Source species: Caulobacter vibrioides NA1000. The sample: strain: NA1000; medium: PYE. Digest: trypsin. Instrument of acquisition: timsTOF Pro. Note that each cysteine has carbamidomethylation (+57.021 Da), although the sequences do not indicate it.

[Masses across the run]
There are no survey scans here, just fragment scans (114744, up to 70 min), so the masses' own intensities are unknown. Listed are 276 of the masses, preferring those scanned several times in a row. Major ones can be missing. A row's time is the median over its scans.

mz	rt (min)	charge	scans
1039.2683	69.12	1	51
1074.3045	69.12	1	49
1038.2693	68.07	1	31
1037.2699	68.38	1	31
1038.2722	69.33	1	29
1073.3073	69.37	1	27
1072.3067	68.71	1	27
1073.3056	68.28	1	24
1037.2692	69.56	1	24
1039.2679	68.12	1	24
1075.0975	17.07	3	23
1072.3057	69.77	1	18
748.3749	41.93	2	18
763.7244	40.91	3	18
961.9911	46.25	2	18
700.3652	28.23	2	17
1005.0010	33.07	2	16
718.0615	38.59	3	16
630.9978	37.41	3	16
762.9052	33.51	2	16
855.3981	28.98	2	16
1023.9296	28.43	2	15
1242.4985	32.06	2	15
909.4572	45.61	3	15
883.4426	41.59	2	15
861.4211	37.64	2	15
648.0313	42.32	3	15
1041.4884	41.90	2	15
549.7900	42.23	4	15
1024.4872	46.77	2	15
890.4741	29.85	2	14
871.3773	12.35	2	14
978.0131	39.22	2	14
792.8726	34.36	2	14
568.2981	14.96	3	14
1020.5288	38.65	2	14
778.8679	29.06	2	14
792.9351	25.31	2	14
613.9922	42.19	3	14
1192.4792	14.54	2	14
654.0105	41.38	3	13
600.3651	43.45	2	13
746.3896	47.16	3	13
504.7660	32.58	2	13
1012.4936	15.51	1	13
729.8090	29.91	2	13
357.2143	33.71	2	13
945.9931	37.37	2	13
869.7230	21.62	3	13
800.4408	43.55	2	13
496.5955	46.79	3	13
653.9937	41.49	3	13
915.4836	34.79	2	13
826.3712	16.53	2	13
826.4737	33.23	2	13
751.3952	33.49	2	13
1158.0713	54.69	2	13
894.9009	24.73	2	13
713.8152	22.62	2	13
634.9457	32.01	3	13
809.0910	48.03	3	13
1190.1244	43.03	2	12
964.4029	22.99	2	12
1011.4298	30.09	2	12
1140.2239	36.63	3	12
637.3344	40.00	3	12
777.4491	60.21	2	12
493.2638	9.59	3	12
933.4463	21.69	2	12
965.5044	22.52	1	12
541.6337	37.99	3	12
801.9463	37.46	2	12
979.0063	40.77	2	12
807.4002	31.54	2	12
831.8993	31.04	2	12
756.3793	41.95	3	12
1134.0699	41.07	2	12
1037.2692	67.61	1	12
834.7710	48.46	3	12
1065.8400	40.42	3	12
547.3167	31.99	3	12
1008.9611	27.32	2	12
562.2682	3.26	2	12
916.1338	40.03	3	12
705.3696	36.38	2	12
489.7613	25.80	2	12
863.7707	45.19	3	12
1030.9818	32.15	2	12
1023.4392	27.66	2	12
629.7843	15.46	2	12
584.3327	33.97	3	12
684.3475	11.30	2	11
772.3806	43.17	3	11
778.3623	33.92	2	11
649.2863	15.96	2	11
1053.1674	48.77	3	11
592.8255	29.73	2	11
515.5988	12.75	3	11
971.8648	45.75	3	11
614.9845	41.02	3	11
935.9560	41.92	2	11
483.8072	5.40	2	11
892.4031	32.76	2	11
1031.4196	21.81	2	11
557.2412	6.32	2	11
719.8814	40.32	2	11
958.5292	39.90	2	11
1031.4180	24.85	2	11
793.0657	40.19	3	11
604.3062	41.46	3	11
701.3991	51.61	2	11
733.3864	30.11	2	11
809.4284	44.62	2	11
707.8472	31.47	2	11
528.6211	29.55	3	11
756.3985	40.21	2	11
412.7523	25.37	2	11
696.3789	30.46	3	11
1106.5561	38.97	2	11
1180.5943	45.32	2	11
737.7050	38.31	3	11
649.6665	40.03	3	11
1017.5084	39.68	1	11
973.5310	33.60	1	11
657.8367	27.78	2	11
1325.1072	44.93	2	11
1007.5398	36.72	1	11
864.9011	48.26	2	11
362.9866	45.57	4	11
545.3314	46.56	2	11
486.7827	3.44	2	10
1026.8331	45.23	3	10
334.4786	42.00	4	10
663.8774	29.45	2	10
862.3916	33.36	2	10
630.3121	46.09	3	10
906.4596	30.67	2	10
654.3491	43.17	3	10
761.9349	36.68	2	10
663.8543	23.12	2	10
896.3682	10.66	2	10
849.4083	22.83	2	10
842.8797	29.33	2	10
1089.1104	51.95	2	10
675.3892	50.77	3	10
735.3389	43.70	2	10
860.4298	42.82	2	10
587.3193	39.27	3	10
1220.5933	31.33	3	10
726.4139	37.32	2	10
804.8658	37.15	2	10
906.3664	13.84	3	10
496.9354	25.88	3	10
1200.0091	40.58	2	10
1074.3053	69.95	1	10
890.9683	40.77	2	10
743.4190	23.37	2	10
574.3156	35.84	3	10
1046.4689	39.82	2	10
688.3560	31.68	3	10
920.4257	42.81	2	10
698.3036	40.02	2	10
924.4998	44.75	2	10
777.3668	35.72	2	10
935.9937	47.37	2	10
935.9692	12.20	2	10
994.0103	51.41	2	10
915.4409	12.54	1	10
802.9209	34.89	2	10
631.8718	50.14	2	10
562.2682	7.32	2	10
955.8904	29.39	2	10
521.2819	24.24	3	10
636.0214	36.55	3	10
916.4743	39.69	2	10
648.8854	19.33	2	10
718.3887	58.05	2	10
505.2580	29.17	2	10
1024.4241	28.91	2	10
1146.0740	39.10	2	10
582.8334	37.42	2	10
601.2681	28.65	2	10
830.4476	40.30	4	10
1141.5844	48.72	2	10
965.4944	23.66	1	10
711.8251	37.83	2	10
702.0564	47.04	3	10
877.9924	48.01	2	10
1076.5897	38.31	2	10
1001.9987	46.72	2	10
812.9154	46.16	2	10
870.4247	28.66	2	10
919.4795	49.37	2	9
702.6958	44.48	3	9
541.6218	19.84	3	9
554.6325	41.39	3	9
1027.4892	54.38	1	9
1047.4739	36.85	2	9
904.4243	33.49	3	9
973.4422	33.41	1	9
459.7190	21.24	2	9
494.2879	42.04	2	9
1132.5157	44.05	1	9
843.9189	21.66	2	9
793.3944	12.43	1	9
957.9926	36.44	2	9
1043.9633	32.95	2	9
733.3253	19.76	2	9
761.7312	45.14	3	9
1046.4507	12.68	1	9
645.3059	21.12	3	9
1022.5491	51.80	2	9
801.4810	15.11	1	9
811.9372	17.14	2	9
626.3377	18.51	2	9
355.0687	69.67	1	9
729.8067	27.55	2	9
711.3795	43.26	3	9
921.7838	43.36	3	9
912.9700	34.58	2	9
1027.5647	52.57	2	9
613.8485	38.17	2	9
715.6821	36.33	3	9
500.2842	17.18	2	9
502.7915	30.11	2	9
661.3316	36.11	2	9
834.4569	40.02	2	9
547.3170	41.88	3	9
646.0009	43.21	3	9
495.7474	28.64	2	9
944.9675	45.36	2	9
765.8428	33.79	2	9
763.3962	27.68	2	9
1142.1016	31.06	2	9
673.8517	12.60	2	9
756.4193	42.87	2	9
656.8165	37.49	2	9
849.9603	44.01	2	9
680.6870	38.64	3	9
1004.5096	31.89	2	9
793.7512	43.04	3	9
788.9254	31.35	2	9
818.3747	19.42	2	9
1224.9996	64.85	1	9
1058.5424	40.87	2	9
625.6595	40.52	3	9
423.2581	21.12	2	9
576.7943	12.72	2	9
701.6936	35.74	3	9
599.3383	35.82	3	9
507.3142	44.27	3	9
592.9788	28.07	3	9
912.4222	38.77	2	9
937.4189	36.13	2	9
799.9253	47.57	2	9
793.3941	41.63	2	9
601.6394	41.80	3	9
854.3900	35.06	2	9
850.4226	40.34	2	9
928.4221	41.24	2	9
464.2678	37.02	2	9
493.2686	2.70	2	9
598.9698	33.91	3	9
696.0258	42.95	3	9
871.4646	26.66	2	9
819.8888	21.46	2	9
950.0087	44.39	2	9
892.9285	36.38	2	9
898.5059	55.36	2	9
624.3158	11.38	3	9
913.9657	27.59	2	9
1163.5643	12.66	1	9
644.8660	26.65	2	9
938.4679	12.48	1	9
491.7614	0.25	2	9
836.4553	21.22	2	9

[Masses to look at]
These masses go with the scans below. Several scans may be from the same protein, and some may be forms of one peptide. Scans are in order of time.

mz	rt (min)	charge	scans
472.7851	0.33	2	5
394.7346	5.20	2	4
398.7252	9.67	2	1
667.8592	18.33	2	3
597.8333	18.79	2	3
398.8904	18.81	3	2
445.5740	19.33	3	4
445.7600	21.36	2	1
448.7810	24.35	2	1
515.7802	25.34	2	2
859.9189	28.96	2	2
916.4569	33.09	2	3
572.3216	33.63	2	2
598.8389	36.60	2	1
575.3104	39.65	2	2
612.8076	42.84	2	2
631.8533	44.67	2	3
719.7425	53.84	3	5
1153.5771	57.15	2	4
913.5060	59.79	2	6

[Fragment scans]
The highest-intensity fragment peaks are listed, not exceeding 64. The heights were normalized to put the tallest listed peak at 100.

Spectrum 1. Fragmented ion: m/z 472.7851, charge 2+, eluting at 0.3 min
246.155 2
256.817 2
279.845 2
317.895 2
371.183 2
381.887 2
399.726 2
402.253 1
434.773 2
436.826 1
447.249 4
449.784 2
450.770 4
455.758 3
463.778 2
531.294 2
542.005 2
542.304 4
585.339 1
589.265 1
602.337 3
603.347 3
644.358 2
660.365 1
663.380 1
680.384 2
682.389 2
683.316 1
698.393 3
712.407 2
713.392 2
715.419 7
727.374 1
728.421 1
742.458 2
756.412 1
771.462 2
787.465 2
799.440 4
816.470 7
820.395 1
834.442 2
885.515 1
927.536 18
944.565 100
Suggested sequence: KTIAEARR (confidence 90%)
Source protein: Beta sliding clamp (dnaN, B8GXP6)
Assigned peaks:
y7-H2O++: 399.73
y3: 402.25
precursor-H2O++: 463.78
y4: 531.29
y5: 602.34
y6-NH3: 698.39
y6: 715.42
y7-NH3: 799.44
y7: 816.47
precursor: 944.57

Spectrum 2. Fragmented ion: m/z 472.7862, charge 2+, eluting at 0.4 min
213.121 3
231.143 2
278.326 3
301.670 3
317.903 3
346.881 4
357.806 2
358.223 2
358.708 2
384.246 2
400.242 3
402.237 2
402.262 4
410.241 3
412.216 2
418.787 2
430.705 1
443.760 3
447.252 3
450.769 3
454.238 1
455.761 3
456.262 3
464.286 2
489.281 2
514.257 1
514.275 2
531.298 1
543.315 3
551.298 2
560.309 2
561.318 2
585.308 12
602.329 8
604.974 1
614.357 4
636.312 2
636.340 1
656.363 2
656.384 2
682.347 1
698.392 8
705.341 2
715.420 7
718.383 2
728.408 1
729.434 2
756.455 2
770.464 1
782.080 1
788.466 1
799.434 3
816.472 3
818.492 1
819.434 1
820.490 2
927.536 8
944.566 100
The same precursor as scan 1 and at about the same time. Recurring here: that scan's y3, y4, y5, y6 and y7.
Suggested sequence: KTIAEARR (confidence 99%)
Source protein: Beta sliding clamp (dnaN, B8GXP6)
Assigned peaks:
b2-NH3: 213.12
y5++: 301.67
y3-H2O: 384.25
y3: 402.26
y4-NH3: 514.28
y4: 531.30
b5: 543.32
y5-NH3: 585.31
y5: 602.33
b6: 614.36
y6-NH3: 698.39
y6: 715.42
b7: 770.46
y7-NH3: 799.43
y7: 816.47
precursor: 944.57

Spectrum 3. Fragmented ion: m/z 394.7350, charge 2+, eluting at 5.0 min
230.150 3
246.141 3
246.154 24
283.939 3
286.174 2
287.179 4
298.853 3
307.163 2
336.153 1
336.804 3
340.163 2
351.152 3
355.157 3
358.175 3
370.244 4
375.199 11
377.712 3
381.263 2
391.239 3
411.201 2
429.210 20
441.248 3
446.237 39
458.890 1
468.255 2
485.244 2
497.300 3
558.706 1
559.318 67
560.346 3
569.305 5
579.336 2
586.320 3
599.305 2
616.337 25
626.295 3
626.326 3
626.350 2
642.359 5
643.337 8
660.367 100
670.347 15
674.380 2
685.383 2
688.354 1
Against scan 1, this peptide measures about 156.10 Da lighter. Shifted by that mass: that scan's y3 to 246.15 (y2 here), y4 to 375.20 (y3 here), y5 to 446.24 (y4 here), y6 to 559.32 (y5 here), y7 to 660.37 (y6 here).
Suggested sequence: KTIAEAR (confidence 99%)
Source protein: Beta sliding clamp (dnaN, B8GXP6)
Assigned peaks:
b2: 230.15
y2: 246.15
internal TIA: 286.17
y3-NH3: 358.18
y3: 375.20
y4-NH3: 429.21
y4: 446.24
y5: 559.32
y6-H2O: 642.36
y6-NH3: 643.34
y6: 660.37

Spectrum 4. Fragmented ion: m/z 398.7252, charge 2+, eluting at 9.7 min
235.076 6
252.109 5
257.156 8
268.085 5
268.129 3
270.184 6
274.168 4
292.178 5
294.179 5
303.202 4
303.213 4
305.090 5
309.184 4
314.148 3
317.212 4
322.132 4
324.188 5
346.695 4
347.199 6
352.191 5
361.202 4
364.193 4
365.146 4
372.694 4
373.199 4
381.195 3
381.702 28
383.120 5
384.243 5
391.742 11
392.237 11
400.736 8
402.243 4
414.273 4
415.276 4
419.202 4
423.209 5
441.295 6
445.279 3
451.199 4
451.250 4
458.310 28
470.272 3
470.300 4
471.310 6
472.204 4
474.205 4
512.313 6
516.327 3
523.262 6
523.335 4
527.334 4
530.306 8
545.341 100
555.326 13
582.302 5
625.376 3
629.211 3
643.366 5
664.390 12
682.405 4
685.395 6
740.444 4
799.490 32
Suggested sequence: NHSIAVR (confidence 95%)
Source protein: Flagellar motor switch protein FliM (fliM, B8GXB5)
Assigned peaks:
b2: 252.11
y4: 458.31
b5: 523.26
y5-H2O: 527.33
y5: 545.34
y6-H2O: 664.39
y6: 682.41

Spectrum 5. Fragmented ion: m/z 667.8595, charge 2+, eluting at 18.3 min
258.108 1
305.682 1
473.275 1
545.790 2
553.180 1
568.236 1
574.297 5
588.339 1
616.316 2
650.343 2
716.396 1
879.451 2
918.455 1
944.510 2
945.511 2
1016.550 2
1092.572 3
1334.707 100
Suggested sequence: IEGRPYTTIER (confidence 90%)
Source protein: Flagellar motor switch protein FliM (fliM, B8GXB5)
Assigned peaks:
y7: 879.45
b8: 918.46
y9: 1092.57
precursor: 1334.71

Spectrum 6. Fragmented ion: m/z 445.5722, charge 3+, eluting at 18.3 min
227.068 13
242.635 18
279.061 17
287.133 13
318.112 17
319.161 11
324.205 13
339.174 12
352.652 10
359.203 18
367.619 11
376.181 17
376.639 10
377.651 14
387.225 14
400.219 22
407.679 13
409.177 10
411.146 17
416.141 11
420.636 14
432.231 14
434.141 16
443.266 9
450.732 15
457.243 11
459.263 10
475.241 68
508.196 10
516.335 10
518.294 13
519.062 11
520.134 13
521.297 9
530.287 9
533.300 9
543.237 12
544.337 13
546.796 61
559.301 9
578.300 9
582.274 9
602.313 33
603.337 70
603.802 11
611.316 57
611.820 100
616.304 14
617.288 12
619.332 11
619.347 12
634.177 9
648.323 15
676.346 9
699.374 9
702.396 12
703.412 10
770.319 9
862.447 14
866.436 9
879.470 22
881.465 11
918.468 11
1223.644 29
Suggested sequence: IEGRPYTTIER (confidence 99%)
Source protein: Flagellar motor switch protein FliM (fliM, B8GXB5)
Assigned peaks:
y2-NH3: 287.13
y3-NH3: 400.22
b8-H2O++: 450.73
y4: 518.29
y9++: 546.80
y5-NH3: 602.31
y10++: 611.32
y5: 619.35
y7-NH3: 862.45
y7: 879.47
b8: 918.47

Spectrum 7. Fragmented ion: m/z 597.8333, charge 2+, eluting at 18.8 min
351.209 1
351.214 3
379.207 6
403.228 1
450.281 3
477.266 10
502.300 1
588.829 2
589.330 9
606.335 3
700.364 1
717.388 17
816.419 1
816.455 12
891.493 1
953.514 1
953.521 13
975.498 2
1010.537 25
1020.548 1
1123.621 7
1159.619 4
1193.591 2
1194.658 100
Suggested sequence: ALGHVQSVVER (confidence 99%)
Source protein: Beta sliding clamp (dnaN, B8GXP6)
Assigned peaks:
a4: 351.21
b4: 379.21
y3: 403.23
y8++: 477.27
y4: 502.30
precursor-H2O++: 588.83
y5: 589.33
b6: 606.34
y6-NH3: 700.36
y6: 717.39
y7: 816.46
y8: 953.51
y9: 1010.54
b10: 1020.55
y10: 1123.62
precursor: 1194.66

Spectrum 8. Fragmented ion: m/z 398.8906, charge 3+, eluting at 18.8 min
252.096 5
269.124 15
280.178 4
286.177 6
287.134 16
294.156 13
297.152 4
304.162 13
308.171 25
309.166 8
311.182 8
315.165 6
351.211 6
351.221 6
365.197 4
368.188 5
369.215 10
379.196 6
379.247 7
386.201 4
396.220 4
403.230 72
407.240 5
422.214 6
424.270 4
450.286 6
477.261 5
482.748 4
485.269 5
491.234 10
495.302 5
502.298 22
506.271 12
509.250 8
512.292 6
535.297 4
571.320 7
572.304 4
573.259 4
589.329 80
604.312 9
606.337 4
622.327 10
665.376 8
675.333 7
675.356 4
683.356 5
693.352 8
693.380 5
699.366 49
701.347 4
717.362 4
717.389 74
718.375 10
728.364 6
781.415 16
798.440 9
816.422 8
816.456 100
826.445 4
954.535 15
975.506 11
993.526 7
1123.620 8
Same neutral mass as scan 7, at another charge and at about the same time. Shared peaks include scan 7's b6, y3, y4, y5, y6, y7, y8++ and y10.
Suggested sequence: ALGHVQSVVER (confidence 99%)
Source protein: Beta sliding clamp (dnaN, B8GXP6)
Assigned peaks:
internal SVV: 286.18
y2-NH3: 287.13
internal GHV: 294.16
y2: 304.16
internal LGH: 308.17
internal VQS: 315.17
y3-NH3: 386.20
y3: 403.23
internal LGHV: 407.24
internal GHVQ: 422.21
y8++: 477.26
y4-NH3: 485.27
y4: 502.30
y5-H2O: 571.32
y5-NH3: 572.30
y5: 589.33
b6: 606.34
b7-H2O: 675.36
y6: 717.39
y7-H2O: 798.44
y7: 816.46
y10: 1123.62

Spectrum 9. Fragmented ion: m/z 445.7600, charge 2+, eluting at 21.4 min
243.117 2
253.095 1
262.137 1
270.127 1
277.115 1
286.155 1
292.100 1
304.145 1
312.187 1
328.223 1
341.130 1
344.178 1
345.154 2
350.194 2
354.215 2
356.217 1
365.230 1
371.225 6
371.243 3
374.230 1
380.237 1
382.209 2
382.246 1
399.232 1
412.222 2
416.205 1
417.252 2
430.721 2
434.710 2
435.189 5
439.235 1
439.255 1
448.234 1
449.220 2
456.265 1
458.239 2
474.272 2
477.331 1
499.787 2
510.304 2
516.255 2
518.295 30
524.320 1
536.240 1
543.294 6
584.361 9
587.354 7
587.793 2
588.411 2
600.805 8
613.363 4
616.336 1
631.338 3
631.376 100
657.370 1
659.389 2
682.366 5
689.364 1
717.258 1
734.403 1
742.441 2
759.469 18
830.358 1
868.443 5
Suggested sequence: MKLTIER (confidence 99%)
Source protein: Beta sliding clamp (dnaN, B8GXP6)
Assigned peaks:
b2-NH3: 243.12
y2-H2O: 286.16
internal LTI: 328.22
internal TIE: 344.18
b6-NH3++: 350.19
y6++: 380.24
y3-H2O: 399.23
y3: 417.25
b4-H2O: 456.27
b4: 474.27
y4: 518.30
b5: 587.35
y5-H2O: 613.36
y5: 631.38
y6-NH3: 742.44
y6: 759.47

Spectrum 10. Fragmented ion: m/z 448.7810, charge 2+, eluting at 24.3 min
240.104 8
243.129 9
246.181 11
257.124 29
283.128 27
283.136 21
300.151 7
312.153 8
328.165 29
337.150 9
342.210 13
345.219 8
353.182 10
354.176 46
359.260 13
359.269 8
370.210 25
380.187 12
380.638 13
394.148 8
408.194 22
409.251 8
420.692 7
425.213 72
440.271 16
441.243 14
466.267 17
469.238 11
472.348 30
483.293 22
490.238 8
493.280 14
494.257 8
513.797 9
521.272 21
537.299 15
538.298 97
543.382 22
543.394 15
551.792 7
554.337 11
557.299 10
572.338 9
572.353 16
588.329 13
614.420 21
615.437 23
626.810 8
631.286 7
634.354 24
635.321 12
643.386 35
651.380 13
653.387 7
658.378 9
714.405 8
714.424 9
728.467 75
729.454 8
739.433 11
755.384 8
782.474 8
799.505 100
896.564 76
Suggested sequence: PANAAILVK (confidence 99%)
Source protein: Flagellar motor switch protein FliM (fliM, B8GXB5)
Assigned peaks:
y2: 246.18
internal ANA: 257.12
b3: 283.14
b4-NH3: 337.15
b4: 354.18
y3: 359.27
internal NAAI: 370.21
b5: 425.21
precursor-NH3++: 440.27
y4: 472.35
b6-NH3: 521.27
b6: 538.30
y5: 543.38
y6: 614.42
b7-NH3: 634.35
b7: 651.38
y7: 728.47
y8-NH3: 782.47
y8: 799.51

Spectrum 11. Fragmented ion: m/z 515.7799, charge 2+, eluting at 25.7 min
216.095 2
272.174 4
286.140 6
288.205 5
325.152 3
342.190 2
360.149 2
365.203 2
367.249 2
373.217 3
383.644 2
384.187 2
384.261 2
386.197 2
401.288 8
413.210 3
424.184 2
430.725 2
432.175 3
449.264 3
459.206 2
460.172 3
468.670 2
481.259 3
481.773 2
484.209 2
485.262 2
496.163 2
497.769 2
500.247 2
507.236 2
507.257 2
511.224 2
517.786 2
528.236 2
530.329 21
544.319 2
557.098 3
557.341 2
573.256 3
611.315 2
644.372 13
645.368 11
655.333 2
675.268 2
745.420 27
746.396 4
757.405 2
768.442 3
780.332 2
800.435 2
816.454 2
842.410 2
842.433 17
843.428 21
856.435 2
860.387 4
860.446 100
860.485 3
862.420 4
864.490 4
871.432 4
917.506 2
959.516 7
Suggested sequence: AVDTNELIR (confidence 99%)
Source protein: Beta sliding clamp (dnaN, B8GXP6)
Assigned peaks:
b3: 286.14
y2: 288.21
y6++: 373.22
y3-NH3: 384.26
y3: 401.29
y7++: 430.73
b5-NH3: 484.21
y4: 530.33
y5: 644.37
y6: 745.42
y7-H2O: 842.43
y7-NH3: 843.43
b8: 856.44
y7: 860.45
y8: 959.52

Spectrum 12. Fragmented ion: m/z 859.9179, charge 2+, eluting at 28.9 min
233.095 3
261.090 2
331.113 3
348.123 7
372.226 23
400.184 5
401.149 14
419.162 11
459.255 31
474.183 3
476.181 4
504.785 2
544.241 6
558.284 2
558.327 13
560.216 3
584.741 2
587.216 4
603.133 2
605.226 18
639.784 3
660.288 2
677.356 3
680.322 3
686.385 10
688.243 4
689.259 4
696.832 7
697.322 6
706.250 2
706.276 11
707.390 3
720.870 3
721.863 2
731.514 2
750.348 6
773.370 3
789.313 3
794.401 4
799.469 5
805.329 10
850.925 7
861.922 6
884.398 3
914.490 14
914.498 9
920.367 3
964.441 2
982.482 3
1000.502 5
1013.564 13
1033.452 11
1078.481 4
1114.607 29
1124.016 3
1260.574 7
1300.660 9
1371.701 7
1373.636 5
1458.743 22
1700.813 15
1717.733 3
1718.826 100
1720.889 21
Suggested sequence: MESAGETVDLQVSPQK (confidence 99%)
Source protein: Beta sliding clamp (dnaN, B8GXP6)
Assigned peaks:
a2: 233.10
b2: 261.09
b3: 348.12
y3: 372.23
b4-H2O: 401.15
b4: 419.16
y4: 459.26
b5: 476.18
y5: 558.33
b6-H2O: 587.22
b6: 605.23
y13-H2O++: 677.36
y6: 686.39
b7: 706.28
y14-H2O++: 720.87
y15++: 794.40
y7: 799.47
b8: 805.33
precursor-H2O++: 850.93
y8: 914.50
b9: 920.37
y9: 1013.56
b10: 1033.45
y10: 1114.61
b12: 1260.57
y12: 1300.66
y13: 1371.70
y14: 1458.74
precursor: 1718.83

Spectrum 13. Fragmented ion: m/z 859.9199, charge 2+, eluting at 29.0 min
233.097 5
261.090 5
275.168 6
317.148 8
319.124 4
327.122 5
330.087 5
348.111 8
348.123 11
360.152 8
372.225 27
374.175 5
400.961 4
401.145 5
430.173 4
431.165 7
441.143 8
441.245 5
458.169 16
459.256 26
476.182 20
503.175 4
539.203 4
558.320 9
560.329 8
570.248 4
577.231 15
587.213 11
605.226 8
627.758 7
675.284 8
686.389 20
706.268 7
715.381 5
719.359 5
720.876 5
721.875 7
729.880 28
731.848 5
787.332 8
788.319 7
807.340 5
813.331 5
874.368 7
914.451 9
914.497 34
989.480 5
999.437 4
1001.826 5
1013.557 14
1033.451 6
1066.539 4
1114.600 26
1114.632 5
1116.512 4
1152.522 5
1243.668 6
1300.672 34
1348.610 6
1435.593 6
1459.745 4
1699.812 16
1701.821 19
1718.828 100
The same precursor as scan 12 and at about the same time. The peaks in common include scan 12's y3, y4, y5, y6, y8, y9, y10 and y12.
Suggested sequence: MESAGETVDLQVSPQK (confidence 99%)
Source protein: Beta sliding clamp (dnaN, B8GXP6)
Assigned peaks:
a2: 233.10
b2: 261.09
y2: 275.17
b3: 348.12
y3: 372.23
b4-H2O: 401.15
y4-H2O: 441.25
b5-H2O: 458.17
y4: 459.26
b5: 476.18
y5: 558.32
a6: 577.23
b6-H2O: 587.21
b6: 605.23
y6: 686.39
b7: 706.27
y14-H2O++: 720.88
y14++: 729.88
b8-H2O: 787.33
y8: 914.50
y9: 1013.56
b10: 1033.45
y10: 1114.60
y11: 1243.67
y12: 1300.67
precursor: 1718.83

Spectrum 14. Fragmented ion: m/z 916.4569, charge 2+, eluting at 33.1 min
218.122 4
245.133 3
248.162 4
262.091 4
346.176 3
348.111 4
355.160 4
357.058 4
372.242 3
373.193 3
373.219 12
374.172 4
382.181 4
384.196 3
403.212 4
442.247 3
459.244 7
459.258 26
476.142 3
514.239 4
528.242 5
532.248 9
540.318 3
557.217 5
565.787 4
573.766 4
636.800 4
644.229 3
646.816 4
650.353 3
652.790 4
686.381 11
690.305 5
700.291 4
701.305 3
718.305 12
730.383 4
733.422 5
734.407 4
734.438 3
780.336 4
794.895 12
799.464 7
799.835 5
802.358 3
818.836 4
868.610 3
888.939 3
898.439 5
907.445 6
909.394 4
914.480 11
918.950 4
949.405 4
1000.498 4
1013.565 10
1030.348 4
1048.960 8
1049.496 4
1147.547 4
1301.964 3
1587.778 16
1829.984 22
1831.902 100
Against scan 13, this peptide measures about 113.07 Da heavier. The peaks in common include scan 13's y4, y6, y8 and y9. Shifted by that mass: that scan's b2 to 374.17 (b3 here), b6 to 718.31 (b7 here).
Suggested sequence: LMESAGETVDLQVSPQK (confidence 99%)
Source protein: Beta sliding clamp (dnaN, B8GXP6)
Assigned peaks:
b2: 245.13
a3: 346.18
b3: 374.17
y4: 459.26
b5-H2O: 514.24
b5: 532.25
y5-H2O: 540.32
y6: 686.38
b7-H2O: 700.29
b7: 718.31
y7: 799.46
precursor-H2O++: 907.45
y8: 914.48
y9: 1013.57
y15: 1587.78
precursor: 1831.90

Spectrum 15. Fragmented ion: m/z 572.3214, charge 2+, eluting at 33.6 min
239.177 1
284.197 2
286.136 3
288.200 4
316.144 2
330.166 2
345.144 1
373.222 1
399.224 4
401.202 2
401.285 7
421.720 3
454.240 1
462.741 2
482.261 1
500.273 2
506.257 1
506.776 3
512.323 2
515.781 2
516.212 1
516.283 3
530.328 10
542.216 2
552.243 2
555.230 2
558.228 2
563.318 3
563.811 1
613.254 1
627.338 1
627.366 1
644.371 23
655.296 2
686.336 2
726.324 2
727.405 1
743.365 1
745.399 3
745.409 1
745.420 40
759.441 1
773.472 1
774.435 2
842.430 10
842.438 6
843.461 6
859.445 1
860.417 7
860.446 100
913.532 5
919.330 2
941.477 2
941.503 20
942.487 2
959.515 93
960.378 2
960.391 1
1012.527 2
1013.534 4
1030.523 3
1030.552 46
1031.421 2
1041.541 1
Relative to scan 11, the neutral mass is about 113.08 Da heavier. Shared peaks include that scan's y2, y3, y4, y5, y6, y7 and y8. Shifted by that mass: that scan's b3 to 399.22 (b4 here).
Suggested sequence: IAVDTNELIR (confidence 99%)
Source protein: Beta sliding clamp (dnaN, B8GXP6)
Assigned peaks:
b3: 284.20
y2: 288.20
b4: 399.22
y3: 401.29
y7-H2O++: 421.72
b5-H2O: 482.26
b5: 500.27
y9-H2O++: 506.78
y4-H2O: 512.32
y9++: 515.78
y4: 530.33
precursor-H2O++: 563.32
precursor-NH3++: 563.81
y5: 644.37
b7-NH3: 726.32
y6-H2O: 727.41
b7: 743.37
y6: 745.42
y7-H2O: 842.44
y7: 860.45
y8-H2O: 941.50
y8-NH3: 942.49
y8: 959.52
y9-NH3: 1013.53
y9: 1030.55

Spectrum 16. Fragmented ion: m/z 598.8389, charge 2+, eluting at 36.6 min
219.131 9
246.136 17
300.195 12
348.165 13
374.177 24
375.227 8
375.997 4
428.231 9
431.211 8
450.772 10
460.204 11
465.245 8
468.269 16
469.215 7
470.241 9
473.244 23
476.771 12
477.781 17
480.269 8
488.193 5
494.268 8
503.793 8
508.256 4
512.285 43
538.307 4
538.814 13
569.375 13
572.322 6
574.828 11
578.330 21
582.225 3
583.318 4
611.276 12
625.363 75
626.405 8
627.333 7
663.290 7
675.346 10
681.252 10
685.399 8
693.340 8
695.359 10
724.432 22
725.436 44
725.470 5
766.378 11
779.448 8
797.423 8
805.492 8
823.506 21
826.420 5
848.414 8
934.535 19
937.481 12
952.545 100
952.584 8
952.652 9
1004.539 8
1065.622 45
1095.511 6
Suggested sequence: MIEVVLHDLK (confidence 99%)
Source protein: Flagellar motor switch protein FliM (fliM, B8GXB5)
Assigned peaks:
b3: 374.18
y3: 375.23
internal VLHD: 465.25
y8-NH3++: 468.27
b4: 473.24
y8++: 476.77
y4-H2O: 494.27
y4: 512.29
b5: 572.32
y5: 625.36
b6: 685.40
y6: 724.43
y7-H2O: 805.49
y7: 823.51
y8-H2O: 934.54
b8: 937.48
y8: 952.55
y9: 1065.62

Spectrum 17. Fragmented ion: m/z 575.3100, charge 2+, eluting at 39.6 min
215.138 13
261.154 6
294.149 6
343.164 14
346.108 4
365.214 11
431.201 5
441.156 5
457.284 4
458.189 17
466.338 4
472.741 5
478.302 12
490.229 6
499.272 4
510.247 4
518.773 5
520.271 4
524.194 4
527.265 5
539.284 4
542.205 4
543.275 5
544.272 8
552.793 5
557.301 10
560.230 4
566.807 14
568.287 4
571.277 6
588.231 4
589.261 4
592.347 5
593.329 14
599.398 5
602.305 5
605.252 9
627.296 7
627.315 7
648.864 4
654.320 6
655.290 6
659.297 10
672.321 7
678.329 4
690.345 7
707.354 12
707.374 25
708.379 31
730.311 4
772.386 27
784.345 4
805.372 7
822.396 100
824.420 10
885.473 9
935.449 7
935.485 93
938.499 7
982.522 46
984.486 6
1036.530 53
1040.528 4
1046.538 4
Suggested sequence: LTLDNDLFAK (confidence 99%)
Source protein: Beta sliding clamp (dnaN, B8GXP6)
Assigned peaks:
b2: 215.14
y3: 365.21
internal LDND: 458.19
y4: 478.30
internal NDLF: 490.23
y9++: 518.77
b5-H2O: 539.28
b5: 557.30
precursor-NH3++: 566.81
y5: 593.33
b6-NH3: 655.29
b6: 672.32
y6-NH3: 690.35
y6: 707.37
y7-NH3: 805.37
y7: 822.40
y8: 935.49
y9: 1036.53

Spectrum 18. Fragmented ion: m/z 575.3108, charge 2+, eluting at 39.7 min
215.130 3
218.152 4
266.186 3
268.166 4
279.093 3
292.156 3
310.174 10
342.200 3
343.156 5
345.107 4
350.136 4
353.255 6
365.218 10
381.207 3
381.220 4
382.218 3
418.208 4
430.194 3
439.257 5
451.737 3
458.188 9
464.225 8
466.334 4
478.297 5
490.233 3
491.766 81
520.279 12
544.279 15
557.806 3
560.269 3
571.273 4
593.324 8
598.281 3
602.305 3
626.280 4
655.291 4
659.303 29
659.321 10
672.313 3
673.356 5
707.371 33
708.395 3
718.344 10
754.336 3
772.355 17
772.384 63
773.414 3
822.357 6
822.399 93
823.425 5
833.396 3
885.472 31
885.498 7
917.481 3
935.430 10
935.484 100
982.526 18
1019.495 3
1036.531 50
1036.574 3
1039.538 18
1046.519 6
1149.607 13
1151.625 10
Same precursor as scan 17 and at about the same time. Recurring here: scan 17's b6, y3, y4, y5, y6, y7, y8 and y9.
Suggested sequence: LTLDNDLFAK (confidence 99%)
Source protein: Beta sliding clamp (dnaN, B8GXP6)
Assigned peaks:
y2: 218.15
y3: 365.22
internal LDND: 458.19
y4: 478.30
internal NDLF: 490.23
y5: 593.32
b6-NH3: 655.29
b6: 672.31
y6: 707.37
y7: 822.40
y8-H2O: 917.48
y8: 935.48
y9-NH3: 1019.50
y9: 1036.53
precursor: 1149.61

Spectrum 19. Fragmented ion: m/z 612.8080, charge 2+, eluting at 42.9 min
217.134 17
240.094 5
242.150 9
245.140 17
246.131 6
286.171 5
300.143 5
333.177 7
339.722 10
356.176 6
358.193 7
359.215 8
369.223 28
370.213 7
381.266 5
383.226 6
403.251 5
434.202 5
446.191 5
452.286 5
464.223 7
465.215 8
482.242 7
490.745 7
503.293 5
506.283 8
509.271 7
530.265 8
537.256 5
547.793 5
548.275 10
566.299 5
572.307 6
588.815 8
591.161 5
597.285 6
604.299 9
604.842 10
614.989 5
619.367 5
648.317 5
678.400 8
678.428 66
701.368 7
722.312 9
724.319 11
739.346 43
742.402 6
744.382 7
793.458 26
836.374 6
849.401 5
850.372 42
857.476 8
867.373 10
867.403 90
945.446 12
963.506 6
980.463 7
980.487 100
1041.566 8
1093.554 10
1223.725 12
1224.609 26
Suggested sequence: MLLQQFMGEK (confidence 99%)
Source protein: Flagellar motor switch protein FliM (fliM, B8GXB5)
Assigned peaks:
a2: 217.13
internal LQ: 242.15
y3: 333.18
y7++: 434.20
y4: 464.22
y8-NH3++: 482.24
y8++: 490.75
precursor-NH3++: 604.30
y6-NH3: 722.31
y6: 739.35
b6-NH3: 744.38
y7-H2O: 849.40
y7-NH3: 850.37
y7: 867.40
y8: 980.49
y9: 1093.55
precursor: 1224.61
Looks chimeric with: ALTFDPVLPPR (2+), giving y3 369.22, b5 548.28, y6 678.43, y7 793.46, b8 857.48, y9 1041.57

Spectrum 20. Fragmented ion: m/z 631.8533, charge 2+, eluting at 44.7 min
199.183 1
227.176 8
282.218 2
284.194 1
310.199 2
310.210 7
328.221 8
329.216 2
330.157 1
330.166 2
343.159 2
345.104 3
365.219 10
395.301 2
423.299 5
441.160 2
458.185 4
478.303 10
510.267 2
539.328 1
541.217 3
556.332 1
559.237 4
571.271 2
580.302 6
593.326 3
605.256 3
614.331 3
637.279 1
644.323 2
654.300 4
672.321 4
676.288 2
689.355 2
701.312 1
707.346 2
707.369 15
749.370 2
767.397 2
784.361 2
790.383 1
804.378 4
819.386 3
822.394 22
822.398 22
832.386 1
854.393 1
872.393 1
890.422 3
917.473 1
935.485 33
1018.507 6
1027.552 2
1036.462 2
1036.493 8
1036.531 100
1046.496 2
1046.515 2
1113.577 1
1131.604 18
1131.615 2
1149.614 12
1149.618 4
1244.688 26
Against scan 18, this peptide measures about 113.09 Da heavier. Shared peaks include scan 18's y3, y4, y5, y6, y7, y8 and y9.
Suggested sequence: ILTLDNDLFAK (confidence 99%)
Source protein: Beta sliding clamp (dnaN, B8GXP6)
Assigned peaks:
a2: 199.18
b2: 227.18
b3-H2O: 310.21
b3: 328.22
internal TLD: 330.17
internal LDN: 343.16
internal DND: 345.10
y3: 365.22
b4-H2O: 423.30
internal LDND: 458.19
y4: 478.30
b5: 556.33
y5: 593.33
y6-H2O: 689.36
y6: 707.37
b7-H2O: 767.40
y7-H2O: 804.38
y7: 822.40
y8-H2O: 917.47
y8: 935.49
y9-H2O: 1018.51
b9-H2O: 1027.55
y9: 1036.53
y10-H2O: 1131.60
y10: 1149.61

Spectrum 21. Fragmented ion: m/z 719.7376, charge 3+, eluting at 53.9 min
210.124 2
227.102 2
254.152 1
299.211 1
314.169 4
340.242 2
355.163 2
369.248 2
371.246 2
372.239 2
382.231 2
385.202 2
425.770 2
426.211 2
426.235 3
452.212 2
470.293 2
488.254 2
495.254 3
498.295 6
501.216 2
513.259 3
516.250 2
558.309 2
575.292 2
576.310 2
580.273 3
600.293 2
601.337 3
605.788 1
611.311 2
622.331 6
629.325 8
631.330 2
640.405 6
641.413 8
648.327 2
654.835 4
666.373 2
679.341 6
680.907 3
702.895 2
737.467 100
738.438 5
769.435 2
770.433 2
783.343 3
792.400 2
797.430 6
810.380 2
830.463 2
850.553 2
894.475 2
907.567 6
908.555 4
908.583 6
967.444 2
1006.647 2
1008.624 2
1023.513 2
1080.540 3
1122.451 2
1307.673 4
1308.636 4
Suggested sequence: LALAEMPAPEGAVGIPGVIVPR (confidence 99%)
Source protein: Beta sliding clamp (dnaN, B8GXP6)
Assigned peaks:
internal PE: 227.10
internal PGV: 254.15
internal LAE: 314.17
internal APEG: 355.16
b4: 369.25
y3: 371.25
internal PAPEG: 452.21
b5: 498.30
a6: 601.34
b6-H2O: 611.31
b6: 629.33
y6: 640.41
y14++: 680.91
y7: 737.47
b8: 797.43
y17++: 830.46
y8: 850.55
b9: 894.48
y9: 907.57
y10: 1006.65
b10: 1023.51
b11: 1080.54
b14: 1307.67

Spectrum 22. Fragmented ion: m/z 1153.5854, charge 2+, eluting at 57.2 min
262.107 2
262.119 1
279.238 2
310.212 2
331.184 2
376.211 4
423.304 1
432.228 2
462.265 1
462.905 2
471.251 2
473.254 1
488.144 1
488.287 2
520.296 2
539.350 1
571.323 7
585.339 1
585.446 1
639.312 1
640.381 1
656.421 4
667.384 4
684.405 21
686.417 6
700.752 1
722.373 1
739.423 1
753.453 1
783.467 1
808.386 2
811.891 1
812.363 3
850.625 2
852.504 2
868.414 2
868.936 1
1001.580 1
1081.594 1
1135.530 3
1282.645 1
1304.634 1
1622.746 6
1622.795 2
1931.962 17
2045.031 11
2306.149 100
Suggested sequence: FNLPVLPAGDFPVMSSDGLSSR (confidence 90%)
Source protein: Beta sliding clamp (dnaN, B8GXP6)
Assigned peaks:
b2: 262.12
internal LPV: 310.21
y4: 462.27
b5: 571.32
b6-NH3: 667.38
b6: 684.41
y8: 808.39
y16++: 811.89
b8: 852.50
y17++: 868.41
y11: 1135.53
y16: 1622.75
y19: 1931.96
b20: 2045.03
precursor: 2306.15

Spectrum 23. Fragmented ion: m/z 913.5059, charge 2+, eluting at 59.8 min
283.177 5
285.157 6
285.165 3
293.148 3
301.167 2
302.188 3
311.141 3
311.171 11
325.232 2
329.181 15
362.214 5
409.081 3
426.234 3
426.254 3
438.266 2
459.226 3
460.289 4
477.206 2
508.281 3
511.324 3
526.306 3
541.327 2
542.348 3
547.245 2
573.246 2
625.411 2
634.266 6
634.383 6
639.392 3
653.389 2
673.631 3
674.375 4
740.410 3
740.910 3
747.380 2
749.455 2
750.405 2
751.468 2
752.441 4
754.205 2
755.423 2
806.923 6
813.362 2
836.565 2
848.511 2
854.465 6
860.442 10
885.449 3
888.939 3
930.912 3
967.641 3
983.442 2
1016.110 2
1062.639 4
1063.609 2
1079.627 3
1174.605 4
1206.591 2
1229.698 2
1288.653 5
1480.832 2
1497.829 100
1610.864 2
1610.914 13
Suggested sequence: NTIPILSNILLSAEGDR (confidence 90%)
Source protein: Beta sliding clamp (dnaN, B8GXP6)
Assigned peaks:
b3-H2O: 311.17
b3: 329.18
b4: 426.23
y5: 547.25
b6-H2O: 634.38
y14-H2O++: 740.41
y14-NH3++: 740.91
y8: 860.44
b10: 1079.63
y11: 1174.61
y14: 1497.83
y15: 1610.91

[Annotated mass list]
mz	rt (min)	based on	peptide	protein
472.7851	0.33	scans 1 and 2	KTIAEARR	dnaN
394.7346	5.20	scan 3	KTIAEAR	dnaN
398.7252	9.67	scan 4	NHSIAVR	fliM
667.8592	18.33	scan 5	IEGRPYTTIER	fliM
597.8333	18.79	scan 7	ALGHVQSVVER	dnaN
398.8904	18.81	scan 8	ALGHVQSVVER	dnaN
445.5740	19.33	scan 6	IEGRPYTTIER	fliM
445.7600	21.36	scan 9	MKLTIER	dnaN
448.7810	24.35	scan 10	PANAAILVK	fliM
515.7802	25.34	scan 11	AVDTNELIR	dnaN
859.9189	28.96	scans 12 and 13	MESAGETVDLQVSPQK	dnaN
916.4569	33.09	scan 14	LMESAGETVDLQVSPQK	dnaN
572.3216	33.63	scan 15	IAVDTNELIR	dnaN
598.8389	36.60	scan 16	MIEVVLHDLK	fliM
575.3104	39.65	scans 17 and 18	LTLDNDLFAK	dnaN
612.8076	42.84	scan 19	MLLQQFMGEK	fliM
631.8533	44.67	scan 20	ILTLDNDLFAK	dnaN
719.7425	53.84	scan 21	LALAEMPAPEGAVGIPGVIVPR	dnaN
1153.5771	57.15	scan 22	FNLPVLPAGDFPVMSSDGLSSR	dnaN
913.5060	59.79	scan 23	NTIPILSNILLSAEGDR	dnaN

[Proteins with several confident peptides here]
- Scans 1, 2, 3, 7, 8, 9, 11, 12, 13, 14, 15, 17, 18, 20, 21, 22 and 23: 13 peptides of Beta sliding clamp (dnaN, B8GXP6). These scans cover residues 1-7, 13-23, 25-41, 107-138, 182-228 and 261-271 of its 372 residues.
- Scans 4, 5, 6, 10, 16 and 19: 5 peptides of Flagellar motor switch protein FliM (fliM, B8GXB5). These scans cover residues 181-191, 197-206, 234-242, 269-278 and 351-357 of its 374 residues.